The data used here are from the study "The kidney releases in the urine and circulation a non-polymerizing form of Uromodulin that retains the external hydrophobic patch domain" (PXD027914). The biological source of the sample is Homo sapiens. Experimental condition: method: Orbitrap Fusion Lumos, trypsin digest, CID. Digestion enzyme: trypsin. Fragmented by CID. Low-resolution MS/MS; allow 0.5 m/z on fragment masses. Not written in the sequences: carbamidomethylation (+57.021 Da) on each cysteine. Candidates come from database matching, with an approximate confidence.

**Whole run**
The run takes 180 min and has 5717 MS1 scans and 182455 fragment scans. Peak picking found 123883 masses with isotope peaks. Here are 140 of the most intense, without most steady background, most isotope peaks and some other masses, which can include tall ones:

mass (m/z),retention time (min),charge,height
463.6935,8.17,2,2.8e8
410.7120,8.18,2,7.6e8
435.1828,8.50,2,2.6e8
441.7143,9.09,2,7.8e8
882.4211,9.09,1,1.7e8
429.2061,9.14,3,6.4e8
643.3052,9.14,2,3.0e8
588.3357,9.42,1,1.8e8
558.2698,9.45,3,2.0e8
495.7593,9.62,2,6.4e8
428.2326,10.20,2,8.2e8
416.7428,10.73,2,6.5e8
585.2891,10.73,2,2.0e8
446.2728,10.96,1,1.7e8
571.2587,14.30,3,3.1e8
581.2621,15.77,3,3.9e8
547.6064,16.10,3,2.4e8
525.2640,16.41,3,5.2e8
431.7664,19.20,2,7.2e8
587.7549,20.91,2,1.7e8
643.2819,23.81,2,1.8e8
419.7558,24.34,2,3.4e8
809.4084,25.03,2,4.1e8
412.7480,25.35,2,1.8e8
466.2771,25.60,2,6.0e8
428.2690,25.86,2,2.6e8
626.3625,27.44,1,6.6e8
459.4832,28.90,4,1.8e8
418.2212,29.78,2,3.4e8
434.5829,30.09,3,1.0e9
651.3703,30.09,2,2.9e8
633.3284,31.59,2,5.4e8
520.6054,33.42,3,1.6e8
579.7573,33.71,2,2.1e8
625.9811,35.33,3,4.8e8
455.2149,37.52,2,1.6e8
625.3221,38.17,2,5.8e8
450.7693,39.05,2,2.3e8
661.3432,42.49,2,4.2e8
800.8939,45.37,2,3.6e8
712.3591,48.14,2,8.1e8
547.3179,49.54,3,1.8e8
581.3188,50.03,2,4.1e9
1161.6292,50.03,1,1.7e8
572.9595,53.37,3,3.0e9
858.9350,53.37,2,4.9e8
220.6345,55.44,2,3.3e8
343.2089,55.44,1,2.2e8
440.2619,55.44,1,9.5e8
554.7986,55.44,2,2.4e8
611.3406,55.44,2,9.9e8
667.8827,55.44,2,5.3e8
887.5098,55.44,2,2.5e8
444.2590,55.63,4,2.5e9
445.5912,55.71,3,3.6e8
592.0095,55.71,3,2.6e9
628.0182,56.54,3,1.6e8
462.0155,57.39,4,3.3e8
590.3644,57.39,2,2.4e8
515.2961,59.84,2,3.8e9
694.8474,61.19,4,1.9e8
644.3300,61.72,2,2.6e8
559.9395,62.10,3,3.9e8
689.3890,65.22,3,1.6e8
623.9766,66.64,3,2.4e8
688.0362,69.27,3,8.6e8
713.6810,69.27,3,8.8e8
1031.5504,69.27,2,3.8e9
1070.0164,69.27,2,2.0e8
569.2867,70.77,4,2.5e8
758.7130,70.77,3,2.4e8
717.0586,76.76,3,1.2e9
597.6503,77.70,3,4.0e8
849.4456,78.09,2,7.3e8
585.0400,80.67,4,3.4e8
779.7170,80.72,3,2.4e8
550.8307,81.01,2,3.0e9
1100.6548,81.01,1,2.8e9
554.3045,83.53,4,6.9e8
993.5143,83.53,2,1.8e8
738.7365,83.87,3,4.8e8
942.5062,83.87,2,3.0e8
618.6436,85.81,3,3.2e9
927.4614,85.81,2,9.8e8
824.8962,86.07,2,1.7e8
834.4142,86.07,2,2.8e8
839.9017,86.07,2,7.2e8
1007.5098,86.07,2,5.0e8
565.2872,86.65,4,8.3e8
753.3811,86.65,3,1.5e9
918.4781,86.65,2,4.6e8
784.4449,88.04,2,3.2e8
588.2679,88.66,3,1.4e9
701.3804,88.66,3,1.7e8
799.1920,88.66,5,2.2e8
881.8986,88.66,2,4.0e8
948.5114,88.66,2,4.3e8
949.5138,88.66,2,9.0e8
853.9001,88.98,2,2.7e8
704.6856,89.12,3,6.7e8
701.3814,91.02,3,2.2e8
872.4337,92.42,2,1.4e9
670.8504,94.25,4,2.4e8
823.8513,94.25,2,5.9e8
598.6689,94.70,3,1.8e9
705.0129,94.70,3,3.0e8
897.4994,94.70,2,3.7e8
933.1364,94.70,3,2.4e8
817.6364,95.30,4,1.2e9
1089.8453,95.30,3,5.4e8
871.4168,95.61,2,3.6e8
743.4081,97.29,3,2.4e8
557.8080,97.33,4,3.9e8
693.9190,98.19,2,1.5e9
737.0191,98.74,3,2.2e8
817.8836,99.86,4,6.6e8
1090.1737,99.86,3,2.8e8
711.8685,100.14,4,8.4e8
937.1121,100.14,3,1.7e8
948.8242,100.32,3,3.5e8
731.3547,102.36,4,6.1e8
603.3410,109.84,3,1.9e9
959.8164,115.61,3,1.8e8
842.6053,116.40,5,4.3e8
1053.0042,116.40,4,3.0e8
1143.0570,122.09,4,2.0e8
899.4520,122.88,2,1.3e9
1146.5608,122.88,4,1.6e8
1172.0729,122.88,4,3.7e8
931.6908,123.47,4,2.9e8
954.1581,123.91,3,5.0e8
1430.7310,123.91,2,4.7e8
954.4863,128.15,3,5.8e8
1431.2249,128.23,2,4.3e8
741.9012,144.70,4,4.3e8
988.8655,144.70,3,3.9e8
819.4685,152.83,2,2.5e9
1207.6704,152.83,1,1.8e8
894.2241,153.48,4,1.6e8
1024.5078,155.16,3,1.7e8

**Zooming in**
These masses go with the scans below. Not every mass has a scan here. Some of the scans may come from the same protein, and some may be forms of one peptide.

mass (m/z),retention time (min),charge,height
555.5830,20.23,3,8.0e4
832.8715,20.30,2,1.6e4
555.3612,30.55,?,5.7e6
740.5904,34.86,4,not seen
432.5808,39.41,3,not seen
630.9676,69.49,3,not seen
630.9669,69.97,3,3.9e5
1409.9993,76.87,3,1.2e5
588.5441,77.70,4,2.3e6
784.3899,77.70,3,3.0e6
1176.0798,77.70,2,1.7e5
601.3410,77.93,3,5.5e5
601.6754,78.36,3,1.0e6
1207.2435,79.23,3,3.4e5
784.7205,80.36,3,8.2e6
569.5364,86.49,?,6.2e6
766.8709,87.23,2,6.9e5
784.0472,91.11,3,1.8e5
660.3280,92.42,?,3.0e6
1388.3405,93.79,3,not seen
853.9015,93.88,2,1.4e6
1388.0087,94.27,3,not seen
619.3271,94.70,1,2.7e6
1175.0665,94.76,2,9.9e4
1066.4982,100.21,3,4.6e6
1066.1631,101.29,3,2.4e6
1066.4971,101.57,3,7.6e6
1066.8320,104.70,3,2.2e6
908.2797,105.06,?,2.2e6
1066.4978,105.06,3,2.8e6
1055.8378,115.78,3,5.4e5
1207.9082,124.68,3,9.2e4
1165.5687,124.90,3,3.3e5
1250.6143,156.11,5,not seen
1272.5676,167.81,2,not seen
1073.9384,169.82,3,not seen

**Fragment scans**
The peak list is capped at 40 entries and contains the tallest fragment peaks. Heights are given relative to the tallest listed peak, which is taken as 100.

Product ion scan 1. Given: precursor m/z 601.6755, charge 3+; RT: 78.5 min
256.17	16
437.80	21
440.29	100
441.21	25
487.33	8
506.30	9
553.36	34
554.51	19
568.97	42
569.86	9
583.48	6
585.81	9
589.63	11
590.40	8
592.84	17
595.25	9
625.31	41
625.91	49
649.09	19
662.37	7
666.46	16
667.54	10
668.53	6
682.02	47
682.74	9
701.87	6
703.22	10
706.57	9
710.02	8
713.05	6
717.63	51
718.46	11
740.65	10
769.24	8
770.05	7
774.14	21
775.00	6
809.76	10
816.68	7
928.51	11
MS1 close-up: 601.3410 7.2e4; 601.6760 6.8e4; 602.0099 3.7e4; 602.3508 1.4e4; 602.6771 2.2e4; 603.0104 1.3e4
Potential peptides:
  QLPTLILFQGGKEAMR selected as M+1	0.55
Source protein: Thioredoxin-related transmembrane protein 2 (TMX2, Q9Y320), if the peptide is right
Interpreted peaks: y4 (506.30) | y10 2+ (568.97) | y11 2+ +I (625.31) | y12 2+ +L (682.02) | b4 (440.29) | b5 +L (553.36) | b6 +I (666.46) | b12 2+ (649.09) | b4 isotope (441.21)

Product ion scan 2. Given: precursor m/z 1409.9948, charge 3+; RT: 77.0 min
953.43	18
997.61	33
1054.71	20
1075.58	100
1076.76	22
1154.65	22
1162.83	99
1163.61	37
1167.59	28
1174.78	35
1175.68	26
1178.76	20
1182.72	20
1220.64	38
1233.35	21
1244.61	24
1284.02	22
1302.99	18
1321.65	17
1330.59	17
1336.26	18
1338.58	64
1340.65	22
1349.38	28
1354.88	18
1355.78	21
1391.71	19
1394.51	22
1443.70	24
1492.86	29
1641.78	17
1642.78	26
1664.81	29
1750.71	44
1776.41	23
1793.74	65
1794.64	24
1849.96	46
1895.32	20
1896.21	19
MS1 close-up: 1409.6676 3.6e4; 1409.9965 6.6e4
Potential peptides:
  VDNALQSGNSQESVTEQ[+0.9840]DSKDSTYSLSSTLTLSKADYEK selected as M+1	0.40
  VDN[+0.9840]ALQSGNSQESVTEQ[+0.9840]DSKDSTYSLSSTLTLSKADYEK	0.10
  VDNALQSGN[+0.9840]SQESVTEQ[+0.9840]DSKDSTYSLSSTLTLSKADYEK	0.10
  VDNALQ[+0.9840]SGNSQESVTEQ[+0.9840]DSKDSTYSLSSTLTLSKADYEK	0.05
Source protein: Immunoglobulin kappa light chain (P0DOX7) (or a close relative), if the peptide is right
Interpreted peaks, assuming the first: y8 (953.43) | y9 +T (1054.71) | y10 +L (1167.59) | y12 +ST (1355.78) | y15 +SLS (1642.78) | y18 2+ +STY (997.61) | y21 2+ +SKD (1162.83) | y24 2+ +EQ[+0.9840]D (1349.38) | y27 2+ +SVT (1492.86) | y30 2+ +SQE (1664.81) | y32 2+ +GN (1750.71) | y33 2+ +S (1793.74) | y37 3+ (1338.58) | b13 (1330.59) | b36 2+ (1895.32) | b16-H2O (1641.78)

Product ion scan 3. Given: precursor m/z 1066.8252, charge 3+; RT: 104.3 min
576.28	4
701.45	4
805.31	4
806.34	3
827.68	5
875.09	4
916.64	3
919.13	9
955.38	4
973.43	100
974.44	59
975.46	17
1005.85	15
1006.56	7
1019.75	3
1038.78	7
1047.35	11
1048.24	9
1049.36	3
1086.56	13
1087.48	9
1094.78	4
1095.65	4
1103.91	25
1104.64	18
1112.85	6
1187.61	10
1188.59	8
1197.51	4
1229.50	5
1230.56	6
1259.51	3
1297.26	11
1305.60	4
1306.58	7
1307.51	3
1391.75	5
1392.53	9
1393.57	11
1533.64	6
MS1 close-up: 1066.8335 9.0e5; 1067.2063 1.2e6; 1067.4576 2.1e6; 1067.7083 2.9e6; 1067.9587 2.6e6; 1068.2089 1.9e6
Potential peptides:
  NFPPSQDASGDLYTTSSQ[+0.9840]LTLPATQCPDGK selected as M+1	0.55
Source protein: Immunoglobulin alpha-2 heavy chain (P0DOX2) (or a close relative), if the peptide is right
Interpreted peaks: y5 (576.28) | y7 +TQ (805.31) | y9 +PA (973.43) | y10 +L (1086.56) | y11 +T (1187.61) | b12 (1229.50) | b13 +Y (1392.53) | b19 2+ (1005.85) | b26 2+ (1391.75) | y9-H2O (955.38) | b20-H2O 2+ (1047.35) | b21-H2O 2+ (1103.91) | y9 isotope (974.44) | y10 isotope (1087.48) | y11 isotope (1188.59)

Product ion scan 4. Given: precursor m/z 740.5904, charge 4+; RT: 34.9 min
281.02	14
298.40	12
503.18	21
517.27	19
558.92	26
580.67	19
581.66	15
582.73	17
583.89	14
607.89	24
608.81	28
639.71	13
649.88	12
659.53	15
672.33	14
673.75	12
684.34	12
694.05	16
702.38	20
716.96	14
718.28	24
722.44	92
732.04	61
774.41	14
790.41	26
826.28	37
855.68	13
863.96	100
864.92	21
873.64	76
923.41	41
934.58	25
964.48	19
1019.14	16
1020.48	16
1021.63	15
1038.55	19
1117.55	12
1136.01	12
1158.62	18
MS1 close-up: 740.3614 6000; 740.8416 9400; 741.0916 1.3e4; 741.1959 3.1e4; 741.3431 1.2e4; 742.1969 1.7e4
Potential peptides:
  HYTNSSQ[+0.9840]DVTVPCRVPPPPPCCHPR	0.50
  HYTN[+0.9840]SSQDVTVPCRVPPPPPCCHPR	0.35
Source protein: Immunoglobulin alpha-2 heavy chain (P0DOX2) (or a close relative), if the peptide is right
Interpreted peaks, assuming the first: y6 (826.28) | y7 +P (923.41) | y8 +P (1020.48) | y9 +P (1117.55) | y10 2+ +P (607.89) | y14 2+ (863.96) | y19 2+ (1136.01) | b9 2+ (517.27) | b15 2+ (873.64) | b15 3+ (582.73) | b18 2+ +PPP (1019.14) | b6-H2O (672.33)

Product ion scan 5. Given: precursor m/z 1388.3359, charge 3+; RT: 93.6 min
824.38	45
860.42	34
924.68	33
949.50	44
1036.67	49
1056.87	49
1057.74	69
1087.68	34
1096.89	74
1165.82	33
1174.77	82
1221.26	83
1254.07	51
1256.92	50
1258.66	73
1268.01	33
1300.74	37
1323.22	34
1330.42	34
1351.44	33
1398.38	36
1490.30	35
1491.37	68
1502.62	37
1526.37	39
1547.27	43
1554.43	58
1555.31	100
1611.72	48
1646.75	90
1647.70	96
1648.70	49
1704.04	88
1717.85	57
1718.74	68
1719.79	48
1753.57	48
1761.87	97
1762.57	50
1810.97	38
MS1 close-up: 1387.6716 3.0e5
Potential peptides:
  VQWKVDNALQSGNSQ[+0.9840]ESVTEQ[+0.9840]DSKDSTYSLSSTLTLSK	0.15
  VQWKVDNALQSGN[+0.9840]SQESVTEQ[+0.9840]DSKDSTYSLSSTLTLSK	0.15
  VQWKVDNALQSGNSQESVTEQ[+0.9840]DSKDSTYSLSSTLTLSK selected as M+1	0.10
  VQWKVDNALQ[+0.9840]SGNSQESVTEQ[+0.9840]DSKDSTYSLSSTLTLSK	0.05
Source protein: Immunoglobulin kappa light chain (P0DOX7) (or a close relative), if the peptide is right
Interpreted peaks, assuming the first: y9 (949.50) | y10 +S (1036.67) | y12 +TY (1300.74) | y14 +DS (1502.62) | y16 +SK (1717.85) | y20 2+ (1096.89) | y23 2+ +ESV (1254.07) | y28 2+ (1491.37) | y29 2+ +Q (1555.31) | y30 2+ +L (1611.72) | y33 2+ +DNA (1761.87) | y16 isotope (1718.74)

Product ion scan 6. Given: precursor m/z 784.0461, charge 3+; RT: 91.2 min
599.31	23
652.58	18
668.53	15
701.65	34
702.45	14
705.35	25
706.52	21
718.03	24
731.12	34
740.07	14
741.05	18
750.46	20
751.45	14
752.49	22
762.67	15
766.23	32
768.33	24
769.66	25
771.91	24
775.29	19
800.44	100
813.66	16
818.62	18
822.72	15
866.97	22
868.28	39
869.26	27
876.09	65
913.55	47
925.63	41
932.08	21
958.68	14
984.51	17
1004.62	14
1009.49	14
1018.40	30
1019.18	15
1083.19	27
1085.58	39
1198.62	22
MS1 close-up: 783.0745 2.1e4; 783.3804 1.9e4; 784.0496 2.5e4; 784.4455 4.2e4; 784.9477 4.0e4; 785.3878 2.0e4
Potential peptides:
  LAGKPTHINVSVVM[+15.9949]AEADGTCY selected as M+1	0.55
Source protein: Immunoglobulin alpha-2 heavy chain (P0DOX2), if the peptide is right
Interpreted peaks: y20 2+ (1083.19) | b7 (705.35) | b8 +I (818.62) | b15 2+ (768.33) | b17 2+ +EA (868.28) | b18 2+ +D (925.63) | b20 2+ +GT (1004.62) | b8-H2O (800.44)

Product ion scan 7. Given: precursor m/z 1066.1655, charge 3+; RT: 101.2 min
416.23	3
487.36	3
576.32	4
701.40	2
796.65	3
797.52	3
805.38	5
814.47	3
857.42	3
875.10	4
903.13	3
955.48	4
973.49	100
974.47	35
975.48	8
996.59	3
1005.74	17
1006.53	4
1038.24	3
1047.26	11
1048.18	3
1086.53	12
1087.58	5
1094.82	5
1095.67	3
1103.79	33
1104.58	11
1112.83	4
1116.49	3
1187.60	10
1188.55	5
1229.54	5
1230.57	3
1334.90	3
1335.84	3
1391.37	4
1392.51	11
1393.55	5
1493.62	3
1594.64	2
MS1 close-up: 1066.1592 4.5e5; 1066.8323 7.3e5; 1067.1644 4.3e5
Potential peptides:
  NFPPSQDASGDLYTTSSQLTLPATQCPDGK	0.90
Source protein: Immunoglobulin alpha-2 heavy chain (P0DOX2) (or a close relative)
Interpreted peaks: y4 (416.23) | y5 +C (576.32) | y7 +TQ (805.38) | y9 +PA (973.49) | y9 2+ (487.36) | y10 +L (1086.53) | y11 +T (1187.60) | y17 2+ (903.13) | b8 (857.42) | b11 +SGD (1116.49) | b12 +L (1229.54) | b13 +Y (1392.51) | b14 +T (1493.62) | b15 +T (1594.64) | b19 2+ (1005.74) | b26 2+ (1391.37) | y9-H2O (955.48) | b19-H2O 2+ (996.59) | b20-H2O 2+ (1047.26) | b21-H2O 2+ (1103.79) | y9 isotope (974.47) | y10 isotope (1087.58) | y11 isotope (1188.55) | b12 isotope (1230.57) | b13 isotope (1393.55)

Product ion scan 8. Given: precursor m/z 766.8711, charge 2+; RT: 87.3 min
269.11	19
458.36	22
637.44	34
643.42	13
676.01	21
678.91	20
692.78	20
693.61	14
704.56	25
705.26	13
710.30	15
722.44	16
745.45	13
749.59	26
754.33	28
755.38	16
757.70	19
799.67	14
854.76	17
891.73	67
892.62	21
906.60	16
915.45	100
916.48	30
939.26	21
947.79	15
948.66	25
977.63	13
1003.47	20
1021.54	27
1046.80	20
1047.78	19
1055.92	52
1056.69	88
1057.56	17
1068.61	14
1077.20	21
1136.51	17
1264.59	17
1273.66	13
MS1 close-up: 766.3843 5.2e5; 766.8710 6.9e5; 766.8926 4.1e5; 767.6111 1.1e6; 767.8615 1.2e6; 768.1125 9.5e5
Potential peptides:
  MHQDWLNGKEFK	0.85
Interpreted peaks: y6 (722.44) | y8 +WL (1021.54) | y9 +D (1136.51) | y10 +Q (1264.59) | b2 +MH (269.11) | y6-NH3 (705.26) | y8-H2O (1003.47) | prec-H2O 2+ (757.70)

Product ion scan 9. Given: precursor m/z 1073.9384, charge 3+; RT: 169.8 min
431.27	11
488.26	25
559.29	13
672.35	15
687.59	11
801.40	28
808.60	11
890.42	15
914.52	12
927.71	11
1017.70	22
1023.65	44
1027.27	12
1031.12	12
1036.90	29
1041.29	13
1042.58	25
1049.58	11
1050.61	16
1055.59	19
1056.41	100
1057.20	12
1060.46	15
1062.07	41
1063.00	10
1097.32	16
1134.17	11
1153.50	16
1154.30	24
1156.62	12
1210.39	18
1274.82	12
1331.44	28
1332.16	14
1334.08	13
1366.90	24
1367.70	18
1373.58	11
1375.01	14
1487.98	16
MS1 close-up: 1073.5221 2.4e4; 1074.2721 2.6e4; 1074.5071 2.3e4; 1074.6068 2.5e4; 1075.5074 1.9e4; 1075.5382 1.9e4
Potential peptides: no confident match

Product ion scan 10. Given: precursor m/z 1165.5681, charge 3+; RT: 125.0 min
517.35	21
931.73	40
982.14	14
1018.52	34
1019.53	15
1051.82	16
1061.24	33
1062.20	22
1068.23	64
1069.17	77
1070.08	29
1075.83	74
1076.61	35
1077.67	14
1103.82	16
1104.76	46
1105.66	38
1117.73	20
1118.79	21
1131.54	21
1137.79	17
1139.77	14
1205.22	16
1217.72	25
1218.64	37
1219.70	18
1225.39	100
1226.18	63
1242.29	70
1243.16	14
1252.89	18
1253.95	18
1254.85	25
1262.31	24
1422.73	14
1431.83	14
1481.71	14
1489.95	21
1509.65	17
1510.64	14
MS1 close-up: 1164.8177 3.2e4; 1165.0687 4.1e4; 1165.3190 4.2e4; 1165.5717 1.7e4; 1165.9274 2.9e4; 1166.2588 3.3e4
Potential peptides: not identified

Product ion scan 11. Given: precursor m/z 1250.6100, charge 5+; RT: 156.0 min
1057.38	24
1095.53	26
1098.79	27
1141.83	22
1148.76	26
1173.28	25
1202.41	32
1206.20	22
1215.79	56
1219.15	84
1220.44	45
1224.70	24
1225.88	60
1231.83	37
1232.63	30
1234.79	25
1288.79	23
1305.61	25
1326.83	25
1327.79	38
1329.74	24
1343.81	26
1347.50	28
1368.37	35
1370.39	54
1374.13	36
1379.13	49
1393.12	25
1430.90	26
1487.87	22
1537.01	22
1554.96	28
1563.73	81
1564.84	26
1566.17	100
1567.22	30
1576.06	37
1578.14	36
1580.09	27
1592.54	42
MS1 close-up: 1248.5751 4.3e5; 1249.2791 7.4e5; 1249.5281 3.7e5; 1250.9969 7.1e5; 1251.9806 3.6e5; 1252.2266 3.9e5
Potential peptides: none found

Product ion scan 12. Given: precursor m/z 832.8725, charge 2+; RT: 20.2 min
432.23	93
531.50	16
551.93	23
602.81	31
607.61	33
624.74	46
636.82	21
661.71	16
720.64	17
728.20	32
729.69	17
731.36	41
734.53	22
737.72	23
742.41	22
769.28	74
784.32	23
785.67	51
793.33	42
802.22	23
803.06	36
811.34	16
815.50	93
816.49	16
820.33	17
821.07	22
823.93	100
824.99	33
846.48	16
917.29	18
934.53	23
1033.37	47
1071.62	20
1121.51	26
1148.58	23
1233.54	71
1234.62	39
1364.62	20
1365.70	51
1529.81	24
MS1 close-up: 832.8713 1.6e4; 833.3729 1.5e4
Potential peptides:
  HYTN[+0.9840]SSQDVTVPCR	0.90
  HYTNSSQ[+0.9840]DVTVPCR	0.05
Source protein: Immunoglobulin alpha-2 heavy chain (P0DOX2) (or a close relative)
Interpreted peaks, assuming the first: y3 +PCR (432.23) | y6 +VTV (731.36) | y7 +D (846.48) | y9 2+ +SQ (531.50) | y10 +S (1148.58) | y12 +TN[+0.9840] (1364.62) | b9 (1033.37) | b11 +TV (1233.54) | b7-NH3 (802.22) | b8-NH3 (917.29) | prec-H2O 2+ (823.93) | b11 isotope (1234.62)

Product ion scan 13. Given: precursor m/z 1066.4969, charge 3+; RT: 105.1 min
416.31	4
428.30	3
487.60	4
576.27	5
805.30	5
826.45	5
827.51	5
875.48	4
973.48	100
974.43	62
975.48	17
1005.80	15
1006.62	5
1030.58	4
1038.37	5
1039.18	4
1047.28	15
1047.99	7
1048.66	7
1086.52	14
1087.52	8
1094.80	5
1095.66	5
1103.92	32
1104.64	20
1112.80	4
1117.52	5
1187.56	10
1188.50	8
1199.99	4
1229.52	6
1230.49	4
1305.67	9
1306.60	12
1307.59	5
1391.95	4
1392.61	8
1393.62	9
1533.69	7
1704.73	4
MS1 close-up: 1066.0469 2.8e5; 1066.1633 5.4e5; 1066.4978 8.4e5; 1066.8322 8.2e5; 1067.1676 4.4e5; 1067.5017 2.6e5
Potential peptides:
  N[+0.9840]FPPSQDASGDLYTTSSQLTLPATQCPDGK	0.25
  NFPPSQDASGDLYTTSSQLTLPATQCPDGK selected as M+1	0.25
  NFPPSQ[+0.9840]DASGDLYTTSSQLTLPATQCPDGK	0.20
  NFPPSQDASGDLYTTSSQ[+0.9840]LTLPATQCPDGK	0.10
Source protein: Immunoglobulin alpha-2 heavy chain (P0DOX2) (or a close relative)
Interpreted peaks, assuming the first: y4 (416.31) | y5 +C (576.27) | y7 +TQ (805.30) | y9 +PA (973.48) | y10 +L (1086.52) | y11 +T (1187.56) | b11 (1117.52) | b13 +LY (1393.62) | b19 2+ (1005.80) | b26 2+ (1391.95) | b21-H2O 2+ (1103.92) | y9 isotope (974.43) | y10 isotope (1087.52) | y11 isotope (1188.50)

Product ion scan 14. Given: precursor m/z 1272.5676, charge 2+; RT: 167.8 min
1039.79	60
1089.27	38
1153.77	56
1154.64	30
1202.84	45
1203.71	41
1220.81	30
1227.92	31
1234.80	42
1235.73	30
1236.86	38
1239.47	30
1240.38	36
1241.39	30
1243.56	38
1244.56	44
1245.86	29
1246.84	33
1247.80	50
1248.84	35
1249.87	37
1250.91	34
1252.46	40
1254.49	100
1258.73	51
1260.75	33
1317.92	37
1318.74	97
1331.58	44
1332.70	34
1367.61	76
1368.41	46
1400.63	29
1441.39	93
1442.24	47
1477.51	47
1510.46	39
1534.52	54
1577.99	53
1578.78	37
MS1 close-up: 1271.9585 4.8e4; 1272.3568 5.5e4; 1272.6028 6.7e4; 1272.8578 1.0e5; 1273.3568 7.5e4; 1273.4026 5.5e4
Potential peptides:
  GEGHCFAELVLPGGPGWCDLCGR	0.50
Source protein: Ras association domain-containing protein 5 (RASSF5, Q8WWW0), if the peptide is right
Interpreted peaks: y12 (1331.58) | b13 (1367.61) | y12 isotope (1332.70) | b13 isotope (1368.41)

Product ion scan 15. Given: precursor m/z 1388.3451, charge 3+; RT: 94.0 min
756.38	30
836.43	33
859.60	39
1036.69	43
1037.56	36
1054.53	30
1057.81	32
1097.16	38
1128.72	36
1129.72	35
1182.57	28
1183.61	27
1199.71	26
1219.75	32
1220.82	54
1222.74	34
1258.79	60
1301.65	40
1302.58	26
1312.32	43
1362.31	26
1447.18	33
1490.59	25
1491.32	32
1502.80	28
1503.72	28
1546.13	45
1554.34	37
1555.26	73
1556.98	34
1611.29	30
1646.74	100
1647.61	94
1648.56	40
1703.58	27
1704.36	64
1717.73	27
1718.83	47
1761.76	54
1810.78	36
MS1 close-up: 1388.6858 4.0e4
Potential peptides:
  VQWKVDNALQSGNSQESVTEQ[+0.9840]DSKDSTYSLSSTLTLSK selected as M+1	0.45
  VQWKVDNALQSGNSQ[+0.9840]ESVTEQDSKDSTYSLSSTLTLSK selected as M+1	0.40
Source protein: Immunoglobulin kappa light chain (P0DOX7) (or a close relative)
Interpreted peaks, assuming the first: y8 (836.43) | y11 +YSL (1199.71) | y14 +DST (1502.80) | y16 +SK (1717.73) | y16 2+ (859.60) | y27 2+ (1447.18) | y28 2+ +S (1490.59) | y30 2+ +LQ (1611.29) | y31 2+ +A (1646.74) | y32 2+ +N (1703.58) | y33 2+ +D (1761.76) | y34 2+ +V (1810.78) | y36 3+ +WK (1312.32) | b6 (756.38) | b9 +NAL (1054.53) | b10 +Q (1182.57) | y10 or b19 2+ (1036.69) | y14 isotope (1503.72)

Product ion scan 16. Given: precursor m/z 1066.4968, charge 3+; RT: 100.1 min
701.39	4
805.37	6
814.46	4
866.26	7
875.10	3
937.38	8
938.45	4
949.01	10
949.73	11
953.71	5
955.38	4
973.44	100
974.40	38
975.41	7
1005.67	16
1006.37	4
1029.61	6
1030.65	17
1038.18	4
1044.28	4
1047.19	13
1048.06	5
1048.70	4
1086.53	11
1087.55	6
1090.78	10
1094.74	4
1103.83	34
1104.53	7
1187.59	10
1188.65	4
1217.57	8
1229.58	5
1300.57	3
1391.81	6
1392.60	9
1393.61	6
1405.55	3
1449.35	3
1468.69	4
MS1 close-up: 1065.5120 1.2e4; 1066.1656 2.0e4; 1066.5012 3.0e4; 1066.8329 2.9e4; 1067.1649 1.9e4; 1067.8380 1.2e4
Potential peptides:
  NFPPSQDASGDLYTTSSQLTLPATQCPDGK selected as M+1	0.50
Source protein: Immunoglobulin alpha-2 heavy chain (P0DOX2) (or a close relative), if the peptide is right
Interpreted peaks: y7 (805.37) | y9 +PA (973.44) | y10 +L (1086.53) | y11 +T (1187.59) | y12 +L (1300.57) | b12 (1229.58) | b13 +Y (1392.60) | b18 2+ (949.01) | b19 2+ +L (1005.67) | y9-H2O (955.38) | b20-H2O 2+ (1047.19) | b21-H2O 2+ (1103.83) | y9 isotope (974.40) | y10 isotope (1087.55) | y11 isotope (1188.65) | b13 isotope (1393.61)

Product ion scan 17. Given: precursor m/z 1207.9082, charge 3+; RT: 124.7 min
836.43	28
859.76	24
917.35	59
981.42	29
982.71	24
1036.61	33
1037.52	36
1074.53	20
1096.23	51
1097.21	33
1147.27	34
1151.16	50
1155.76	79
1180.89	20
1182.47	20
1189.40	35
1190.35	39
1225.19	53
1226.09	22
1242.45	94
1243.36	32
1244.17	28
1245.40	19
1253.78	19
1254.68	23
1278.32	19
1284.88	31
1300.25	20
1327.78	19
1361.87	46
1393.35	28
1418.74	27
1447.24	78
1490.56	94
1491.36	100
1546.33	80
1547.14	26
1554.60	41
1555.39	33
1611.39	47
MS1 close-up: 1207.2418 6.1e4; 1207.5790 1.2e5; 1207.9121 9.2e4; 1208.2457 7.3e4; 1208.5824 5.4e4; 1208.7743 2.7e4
Potential peptides:
  VDNALQSGNSQ[+0.9840]ESVTEQDSKDSTYSLSSTLTLSK selected as M+1	0.80
Source protein: Immunoglobulin kappa light chain (P0DOX7) (or a close relative), if the peptide is right
Interpreted peaks: y8 (836.43) | y10 +SL (1036.61) | y16 2+ (859.76) | y17 2+ +D (917.35) | y18 2+ +Q (981.42) | y20 2+ +TE (1096.23) | y22 2+ +SV (1189.40) | y23 2+ +E (1253.78) | y25 2+ +SQ[+0.9840] (1361.87) | y26 2+ +N (1418.74) | y27 2+ +G (1447.24) | y28 2+ +S (1490.56) | y29 2+ +Q (1554.60) | y30 2+ +L (1611.39) | y30 3+ (1074.53) | b26 2+ (1393.35) | b25-H2O 2+ (1327.78)

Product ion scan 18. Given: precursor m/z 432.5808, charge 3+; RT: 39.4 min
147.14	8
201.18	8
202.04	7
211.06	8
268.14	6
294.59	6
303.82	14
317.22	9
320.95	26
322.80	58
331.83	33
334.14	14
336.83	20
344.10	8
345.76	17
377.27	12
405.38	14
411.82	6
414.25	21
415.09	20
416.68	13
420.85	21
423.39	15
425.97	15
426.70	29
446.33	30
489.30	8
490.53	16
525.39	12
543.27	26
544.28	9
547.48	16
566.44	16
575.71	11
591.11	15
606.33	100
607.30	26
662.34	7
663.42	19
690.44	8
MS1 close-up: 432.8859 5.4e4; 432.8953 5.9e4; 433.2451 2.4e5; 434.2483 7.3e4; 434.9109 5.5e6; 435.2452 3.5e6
Potential peptides: no confident match

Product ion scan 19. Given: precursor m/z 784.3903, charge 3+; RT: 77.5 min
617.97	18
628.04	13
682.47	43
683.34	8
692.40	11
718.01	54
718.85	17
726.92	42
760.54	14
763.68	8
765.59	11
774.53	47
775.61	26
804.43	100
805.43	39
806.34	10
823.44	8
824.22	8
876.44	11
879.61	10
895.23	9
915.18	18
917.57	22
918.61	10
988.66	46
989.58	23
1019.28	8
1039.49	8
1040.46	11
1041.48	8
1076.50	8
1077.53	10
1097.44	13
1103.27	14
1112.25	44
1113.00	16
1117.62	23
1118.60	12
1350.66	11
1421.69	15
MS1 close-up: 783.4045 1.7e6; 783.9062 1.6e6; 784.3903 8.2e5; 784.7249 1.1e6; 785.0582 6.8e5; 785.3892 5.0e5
Potential peptides:
  KGETFSCMVGHEALPLAFTQK	0.99
Source protein: Immunoglobulin alpha-2 heavy chain (P0DOX2) (or a close relative)
Interpreted peaks: y7 (804.43) | y8 +L (917.57) | y10 +EA (1117.62) | y11 2+ +H (628.04) | y16 2+ (895.23) | y18 2+ +TF (1019.28) | y20 2+ +GE (1112.25) | b9 (1040.46) | b10 +G (1097.44) | b11 2+ +H (617.97) | b12 2+ +E (682.47) | b13 2+ +A (718.01) | b14 2+ +L (774.53) | b16 2+ +PL (879.61) | b17 2+ +A (915.18) | b19 2+ +FT (1039.49) | b14-H2O 2+ (765.59) | y9 or b18 2+ (988.66) | b20 2+ or y20-H2O 2+ (1103.27) | y7 isotope (805.43) | y8 isotope (918.61) | b9 isotope (1041.48) | y10 isotope (1118.60)

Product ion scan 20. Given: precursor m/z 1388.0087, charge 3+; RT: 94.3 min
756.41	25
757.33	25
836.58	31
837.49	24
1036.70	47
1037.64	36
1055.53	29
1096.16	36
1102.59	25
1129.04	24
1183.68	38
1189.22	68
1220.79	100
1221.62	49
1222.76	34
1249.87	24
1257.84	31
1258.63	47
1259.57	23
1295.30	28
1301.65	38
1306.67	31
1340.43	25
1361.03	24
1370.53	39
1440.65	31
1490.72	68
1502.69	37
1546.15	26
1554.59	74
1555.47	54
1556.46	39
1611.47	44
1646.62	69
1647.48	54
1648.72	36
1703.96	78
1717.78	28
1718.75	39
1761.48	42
Potential peptides:
  VQWKVDNALQSGN[+0.9840]SQESVTEQDSKDSTYSLSSTLTLSK	0.55
  VQWKVDNALQSGNSQ[+0.9840]ESVTEQDSKDSTYSLSSTLTLSK	0.10
  VQWKVDN[+0.9840]ALQSGNSQESVTEQDSKDSTYSLSSTLTLSK	0.10
  VQWKVDNALQ[+0.9840]SGNSQESVTEQDSKDSTYSLSSTLTLSK	0.05
Source protein: Immunoglobulin kappa light chain (P0DOX7) (or a close relative), if the peptide is right
Interpreted peaks, assuming the first: y8 (836.58) | y10 +SL (1036.70) | y14 (1502.69) | y16 +SK (1717.78) | y20 2+ (1096.16) | y22 2+ +SV (1189.22) | y25 2+ +SQE (1361.03) | y28 2+ +SGN[+0.9840] (1490.72) | y29 2+ +Q (1554.59) | y30 2+ +L (1611.47) | y31 2+ +A (1646.62) | y32 2+ +N (1703.96) | y33 2+ +D (1761.48) | b6 (756.41) | y29-H2O 2+ or y29-NH3 2+ (1546.15) | y10 isotope (1037.64)

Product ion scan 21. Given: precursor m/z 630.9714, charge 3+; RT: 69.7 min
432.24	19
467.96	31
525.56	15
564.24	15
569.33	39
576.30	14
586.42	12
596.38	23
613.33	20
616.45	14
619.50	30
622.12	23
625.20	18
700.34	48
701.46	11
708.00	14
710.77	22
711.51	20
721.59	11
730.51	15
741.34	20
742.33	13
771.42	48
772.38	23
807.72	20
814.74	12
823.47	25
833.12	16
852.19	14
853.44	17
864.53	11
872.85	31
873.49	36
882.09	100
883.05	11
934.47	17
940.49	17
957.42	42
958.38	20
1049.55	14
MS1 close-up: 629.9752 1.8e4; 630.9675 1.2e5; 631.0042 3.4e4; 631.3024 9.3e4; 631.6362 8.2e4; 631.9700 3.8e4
Potential peptides:
  KGSGYTFTDYAMHWVK	0.99
Interpreted peaks: y3 +WVK (432.24) | y4 +H (569.33) | y5 +M (700.34) | y6 +A (771.42) | y7 +Y (934.47) | y7 2+ (467.96) | y8 +D (1049.55) | y8 2+ (525.56) | y14 2+ (853.44) | y15 2+ +G (882.09) | b7 (741.34) | b9 +TD (957.42) | b11 2+ +YA (596.38) | b13 2+ +MH (730.51) | b14 2+ +W (823.47) | b15 2+ +V (872.85) | prec-H2O 3+ (625.20) | y5 isotope (701.46) | b7 isotope (742.33) | y6 isotope (772.38) | b9 isotope (958.38)

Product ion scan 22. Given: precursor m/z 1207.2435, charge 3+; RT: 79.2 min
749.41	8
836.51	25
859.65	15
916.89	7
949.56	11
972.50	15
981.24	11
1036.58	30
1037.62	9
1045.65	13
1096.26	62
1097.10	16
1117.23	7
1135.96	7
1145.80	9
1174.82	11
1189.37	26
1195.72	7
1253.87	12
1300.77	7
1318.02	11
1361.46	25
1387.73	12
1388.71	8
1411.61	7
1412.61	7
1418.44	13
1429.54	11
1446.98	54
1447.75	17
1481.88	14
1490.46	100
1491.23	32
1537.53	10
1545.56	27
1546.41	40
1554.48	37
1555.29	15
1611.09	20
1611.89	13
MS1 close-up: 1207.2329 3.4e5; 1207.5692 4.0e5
Potential peptides:
  VDNALQSGNSQESVTEQDSKDSTYSLSSTLTLSK	0.99
Source protein: Immunoglobulin kappa light chain (P0DOX7) (or a close relative)
Interpreted peaks: y7 (749.41) | y8 +S (836.51) | y9 +L (949.56) | y10 +S (1036.58) | y12 +TY (1300.77) | y13 +S (1387.73) | y16 2+ +SKD (859.65) | y17 2+ +D (916.89) | y18 2+ +Q (981.24) | y19 2+ +E (1045.65) | y20 2+ +T (1096.26) | y21 2+ +V (1145.80) | y22 2+ +S (1189.37) | y23 2+ +E (1253.87) | y24 2+ +Q (1318.02) | y25 2+ +S (1361.46) | y26 2+ +N (1418.44) | y27 2+ +G (1446.98) | y28 2+ +S (1490.46) | y29 2+ +Q (1554.48) | y30 2+ +L (1611.09) | y32 3+ +NA (1135.96) | b14 (1429.54) | b21 2+ (1117.23) | b14-H2O (1411.61) | y10 isotope (1037.62) | y13 isotope (1388.71)

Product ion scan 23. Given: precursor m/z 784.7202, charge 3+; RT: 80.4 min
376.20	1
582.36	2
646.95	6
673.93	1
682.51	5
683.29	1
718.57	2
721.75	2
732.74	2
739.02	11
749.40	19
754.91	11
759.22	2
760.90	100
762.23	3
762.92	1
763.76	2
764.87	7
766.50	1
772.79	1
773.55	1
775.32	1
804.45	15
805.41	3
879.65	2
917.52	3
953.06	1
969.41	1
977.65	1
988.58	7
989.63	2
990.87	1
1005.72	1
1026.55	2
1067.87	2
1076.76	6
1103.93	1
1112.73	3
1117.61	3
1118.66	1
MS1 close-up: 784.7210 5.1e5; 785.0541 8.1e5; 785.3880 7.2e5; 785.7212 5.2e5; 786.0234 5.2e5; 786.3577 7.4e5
Potential peptides:
  KGETFSCMVGHEALPLAFTQK selected as M+1	0.30
Source protein: Immunoglobulin alpha-2 heavy chain (P0DOX2) (or a close relative), if the peptide is right
Interpreted peaks: y7 (804.45) | y8 +L (917.52) | y10 +EA (1117.61) | b12 2+ (682.51) | y7 isotope (805.41) | y10 isotope (1118.66)

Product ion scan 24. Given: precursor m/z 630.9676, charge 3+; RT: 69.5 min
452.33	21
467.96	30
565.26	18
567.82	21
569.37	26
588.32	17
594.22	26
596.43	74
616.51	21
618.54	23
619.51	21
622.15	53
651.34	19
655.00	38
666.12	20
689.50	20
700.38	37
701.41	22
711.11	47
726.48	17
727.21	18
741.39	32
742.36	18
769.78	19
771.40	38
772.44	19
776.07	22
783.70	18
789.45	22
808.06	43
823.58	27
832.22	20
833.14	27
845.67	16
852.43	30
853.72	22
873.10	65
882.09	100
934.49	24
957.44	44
Same precursor as scan 21 and at about the same time. Recurring here: that scan's b15 2+, y4, y5, y6, y7, y7 2+, y14 2+ and y15 2+.
Potential peptides:
  KGSGYTFTDYAMHWVK	0.99
Interpreted peaks: y4 (569.37) | y5 +M (700.38) | y6 +A (771.40) | y7 +Y (934.49) | y7 2+ (467.96) | y14 2+ (853.72) | y15 2+ +G (882.09) | b6 (594.22) | b7 +F (741.39) | b9 +TD (957.44) | b11 2+ +YA (596.43) | b14 2+ +MHW (823.58) | b15 2+ +V (873.10) | y5 isotope (701.41) | b7 isotope (742.36) | y6 isotope (772.44)

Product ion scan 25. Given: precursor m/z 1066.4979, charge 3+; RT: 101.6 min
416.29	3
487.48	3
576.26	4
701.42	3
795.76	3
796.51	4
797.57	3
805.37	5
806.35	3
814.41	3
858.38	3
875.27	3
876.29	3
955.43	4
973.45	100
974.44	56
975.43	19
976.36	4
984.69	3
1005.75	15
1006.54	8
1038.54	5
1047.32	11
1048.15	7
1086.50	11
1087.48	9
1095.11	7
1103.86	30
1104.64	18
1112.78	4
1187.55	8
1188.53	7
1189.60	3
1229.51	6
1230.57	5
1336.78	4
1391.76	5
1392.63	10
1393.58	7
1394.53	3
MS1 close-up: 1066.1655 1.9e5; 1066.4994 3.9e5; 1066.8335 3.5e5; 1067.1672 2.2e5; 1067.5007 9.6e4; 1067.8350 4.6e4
Potential peptides:
  NFPPSQDASGDLYTTSSQLTLPATQCPDGK selected as M+1	0.50
  N[+0.9840]FPPSQDASGDLYTTSSQLTLPATQCPDGK	0.20
  NFPPSQ[+0.9840]DASGDLYTTSSQLTLPATQCPDGK	0.10
Source protein: Immunoglobulin alpha-2 heavy chain (P0DOX2) (or a close relative)
Interpreted peaks, assuming the first: y4 (416.29) | y5 +C (576.26) | y7 +TQ (805.37) | y9 +PA (973.45) | y10 +L (1086.50) | y11 +T (1187.55) | y18 2+ (984.69) | b12 (1229.51) | b13 +Y (1392.63) | b19 2+ (1005.75) | b21 2+ +TL (1112.78) | y8-H2O (858.38) | y9-H2O (955.43) | b20-H2O 2+ (1047.32) | b21-H2O 2+ (1103.86) | y7 isotope (806.35) | y9 isotope (974.44) | y10 isotope (1087.48) | y11 isotope (1188.53) | b12 isotope (1230.57) | b13 isotope (1393.58)

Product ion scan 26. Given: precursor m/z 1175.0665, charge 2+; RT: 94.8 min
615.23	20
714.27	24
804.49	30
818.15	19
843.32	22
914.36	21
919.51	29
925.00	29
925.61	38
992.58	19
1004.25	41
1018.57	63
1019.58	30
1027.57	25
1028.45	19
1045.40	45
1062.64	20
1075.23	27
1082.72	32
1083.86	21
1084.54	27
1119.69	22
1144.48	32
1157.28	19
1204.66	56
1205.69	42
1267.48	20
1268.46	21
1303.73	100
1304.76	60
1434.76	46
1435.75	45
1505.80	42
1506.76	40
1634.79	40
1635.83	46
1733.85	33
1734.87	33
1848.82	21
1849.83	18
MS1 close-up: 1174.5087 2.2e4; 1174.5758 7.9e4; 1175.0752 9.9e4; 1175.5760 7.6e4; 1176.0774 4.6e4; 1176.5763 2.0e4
Potential peptides:
  LAGKPTHINVSVVM[+15.9949]AEADGTCY	0.70
Source protein: Immunoglobulin alpha-2 heavy chain (P0DOX2), if the peptide is right
Interpreted peaks: y5 (615.23) | b18 2+ (925.61) | b21 2+ +GTC (1084.54) | b9-H2O (914.36)

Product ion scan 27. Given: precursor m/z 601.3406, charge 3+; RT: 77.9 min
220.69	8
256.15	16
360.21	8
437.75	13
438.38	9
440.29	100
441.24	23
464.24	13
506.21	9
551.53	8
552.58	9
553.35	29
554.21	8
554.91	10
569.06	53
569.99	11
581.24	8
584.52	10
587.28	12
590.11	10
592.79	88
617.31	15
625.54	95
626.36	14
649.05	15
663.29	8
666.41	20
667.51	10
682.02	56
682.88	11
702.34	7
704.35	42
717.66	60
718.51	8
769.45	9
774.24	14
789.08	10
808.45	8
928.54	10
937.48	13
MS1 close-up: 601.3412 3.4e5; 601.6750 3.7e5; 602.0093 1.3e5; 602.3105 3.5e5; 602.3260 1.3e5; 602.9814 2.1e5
Potential peptides:
  QLPTLILFQGGKEAMR	0.90
Source protein: Thioredoxin-related transmembrane protein 2 (TMX2, Q9Y320)
Interpreted peaks: y4 (506.21) | y10 2+ (569.06) | y11 2+ +I (625.54) | y12 2+ +L (682.02) | b4 (440.29) | b5 +L (553.35) | b6 +I (666.41) | b8 2+ +LF (464.24) | b12 2+ (649.05) | y3-NH3 (360.21) | y5-NH3 (617.31) | b13-H2O 2+ (704.35) | b4 isotope (441.24) | b5 isotope (554.21) | b6 isotope (667.51)

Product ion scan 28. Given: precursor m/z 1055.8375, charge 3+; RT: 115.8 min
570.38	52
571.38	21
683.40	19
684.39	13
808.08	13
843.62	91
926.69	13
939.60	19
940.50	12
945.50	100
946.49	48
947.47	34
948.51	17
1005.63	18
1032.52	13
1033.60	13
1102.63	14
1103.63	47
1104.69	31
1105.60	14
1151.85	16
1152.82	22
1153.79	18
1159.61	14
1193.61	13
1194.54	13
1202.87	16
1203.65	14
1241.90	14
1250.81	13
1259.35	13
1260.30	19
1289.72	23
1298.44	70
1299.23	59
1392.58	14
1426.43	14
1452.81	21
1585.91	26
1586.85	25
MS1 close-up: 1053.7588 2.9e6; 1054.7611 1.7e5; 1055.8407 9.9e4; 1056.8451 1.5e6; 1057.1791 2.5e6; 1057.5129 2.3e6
Potential peptides:
  VTISCSGSSSNIGSNYVYWYQ[+0.9840]QLPGTAPK	0.40
  VTISCSGSSSNIGSNYVYWYQQ[+0.9840]LPGTAPK	0.40
Source protein: Immunoglobulin lambda variable 1-47 (IGLV1-47, P01700), if the peptide is right
Interpreted peaks, assuming the first: y6 (570.38) | y7 +L (683.40) | y10 +YQ[+0.9840]Q (1103.63) | y11 +W (1289.72) | y12 +Y (1452.81) | b12 (1193.61) | b16 2+ (808.08) | b23 2+ (1298.44) | b26 2+ +PGT (1426.43) | y23-H2O 2+ or b13 (1250.81) | y6 isotope (571.38) | y10 isotope (1104.69)

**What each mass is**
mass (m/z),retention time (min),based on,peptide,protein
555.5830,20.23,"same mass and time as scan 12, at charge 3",HYTN[+0.9840]SSQDVTVPCR (site uncertain),Immunoglobulin alpha-2 heavy chain (P0DOX2) (or a close relative)
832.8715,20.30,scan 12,HYTN[+0.9840]SSQDVTVPCR (site uncertain),Immunoglobulin alpha-2 heavy chain (P0DOX2) (or a close relative)
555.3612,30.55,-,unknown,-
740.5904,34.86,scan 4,HYTNSSQ[+0.9840]DVTVPCRVPPPPPCCHPR (only a guess),"Immunoglobulin alpha-2 heavy chain (P0DOX2) (or a close relative), if the peptide is right"
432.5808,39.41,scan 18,unknown,-
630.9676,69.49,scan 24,KGSGYTFTDYAMHWVK,-
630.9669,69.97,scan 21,KGSGYTFTDYAMHWVK,-
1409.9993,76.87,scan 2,VDNALQSGNSQESVTEQ[+0.9840]DSKDSTYSLSSTLTLSKADYEK selected as M+1 (only a guess),"Immunoglobulin kappa light chain (P0DOX7) (or a close relative), if the peptide is right"
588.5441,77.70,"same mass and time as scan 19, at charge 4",KGETFSCMVGHEALPLAFTQK,Immunoglobulin alpha-2 heavy chain (P0DOX2) (or a close relative)
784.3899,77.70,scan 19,KGETFSCMVGHEALPLAFTQK,Immunoglobulin alpha-2 heavy chain (P0DOX2) (or a close relative)
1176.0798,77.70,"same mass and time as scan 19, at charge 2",KGETFSCMVGHEALPLAFTQK,Immunoglobulin alpha-2 heavy chain (P0DOX2) (or a close relative)
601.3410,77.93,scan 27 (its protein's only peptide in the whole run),QLPTLILFQGGKEAMR,TMX2 (rests on one peptide)
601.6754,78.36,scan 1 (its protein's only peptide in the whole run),QLPTLILFQGGKEAMR selected as M+1 (uncertain),"TMX2, if the peptide is right (rests on one peptide)"
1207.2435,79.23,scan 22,VDNALQSGNSQESVTEQDSKDSTYSLSSTLTLSK,Immunoglobulin kappa light chain (P0DOX7) (or a close relative)
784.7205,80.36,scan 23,KGETFSCMVGHEALPLAFTQK selected as M+1 (only a guess),"Immunoglobulin alpha-2 heavy chain (P0DOX2) (or a close relative), if the peptide is right"
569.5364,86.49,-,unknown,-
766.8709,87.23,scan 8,MHQDWLNGKEFK,-
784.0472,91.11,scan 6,LAGKPTHINVSVVM[+15.9949]AEADGTCY selected as M+1 (uncertain),"Immunoglobulin alpha-2 heavy chain (P0DOX2), if the peptide is right"
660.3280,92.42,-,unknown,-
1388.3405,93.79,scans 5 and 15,VQWKVDNALQSGNSQESVTEQ[+0.9840]DSKDSTYSLSSTLTLSK selected as M+1 (uncertain),Immunoglobulin kappa light chain (P0DOX7) (or a close relative)
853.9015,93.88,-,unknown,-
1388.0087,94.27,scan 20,VQWKVDNALQSGN[+0.9840]SQESVTEQDSKDSTYSLSSTLTLSK (uncertain),"Immunoglobulin kappa light chain (P0DOX7) (or a close relative), if the peptide is right"
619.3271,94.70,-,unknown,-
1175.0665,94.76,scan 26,LAGKPTHINVSVVM[+15.9949]AEADGTCY (uncertain),"Immunoglobulin alpha-2 heavy chain (P0DOX2), if the peptide is right"
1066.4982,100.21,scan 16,NFPPSQDASGDLYTTSSQLTLPATQCPDGK selected as M+1 (uncertain),"Immunoglobulin alpha-2 heavy chain (P0DOX2) (or a close relative), if the peptide is right"
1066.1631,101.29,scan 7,NFPPSQDASGDLYTTSSQLTLPATQCPDGK,Immunoglobulin alpha-2 heavy chain (P0DOX2) (or a close relative)
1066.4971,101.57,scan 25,NFPPSQDASGDLYTTSSQLTLPATQCPDGK selected as M+1 (modification uncertain),Immunoglobulin alpha-2 heavy chain (P0DOX2) (or a close relative)
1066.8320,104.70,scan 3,NFPPSQDASGDLYTTSSQ[+0.9840]LTLPATQCPDGK selected as M+1 (uncertain),"Immunoglobulin alpha-2 heavy chain (P0DOX2) (or a close relative), if the peptide is right"
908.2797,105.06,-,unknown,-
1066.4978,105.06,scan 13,N[+0.9840]FPPSQDASGDLYTTSSQLTLPATQCPDGK (modification uncertain),Immunoglobulin alpha-2 heavy chain (P0DOX2) (or a close relative)
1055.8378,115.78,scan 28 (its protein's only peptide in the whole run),VTISCSGSSSNIGSNYVYWYQ[+0.9840]QLPGTAPK (only a guess),"IGLV1-47, if the peptide is right (rests on one peptide)"
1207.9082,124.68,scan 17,VDNALQSGNSQ[+0.9840]ESVTEQDSKDSTYSLSSTLTLSK selected as M+1 (uncertain),"Immunoglobulin kappa light chain (P0DOX7) (or a close relative), if the peptide is right"
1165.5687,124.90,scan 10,unknown,-
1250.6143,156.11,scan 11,unknown,-
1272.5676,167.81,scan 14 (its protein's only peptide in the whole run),GEGHCFAELVLPGGPGWCDLCGR (uncertain),"RASSF5, if the peptide is right (rests on one peptide)"
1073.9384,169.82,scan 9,unknown,-

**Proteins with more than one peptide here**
- Scans 7, 12, 13, 19 and 25: 3 peptides of Immunoglobulin alpha-2 heavy chain (P0DOX2). These scans cover residues 167-196, 204-217 and 409-429 of its 455 residues. Each could also come from a close relative. Scans 3, 4, 6, 16, 23 and 26 may belong here too.
- Scans 15 and 22: 2 peptides of Immunoglobulin kappa light chain (P0DOX7). These scans cover residues 146-183 of its 214 residues. Each could also come from a close relative. Scans 2, 5, 17 and 20 may belong here too.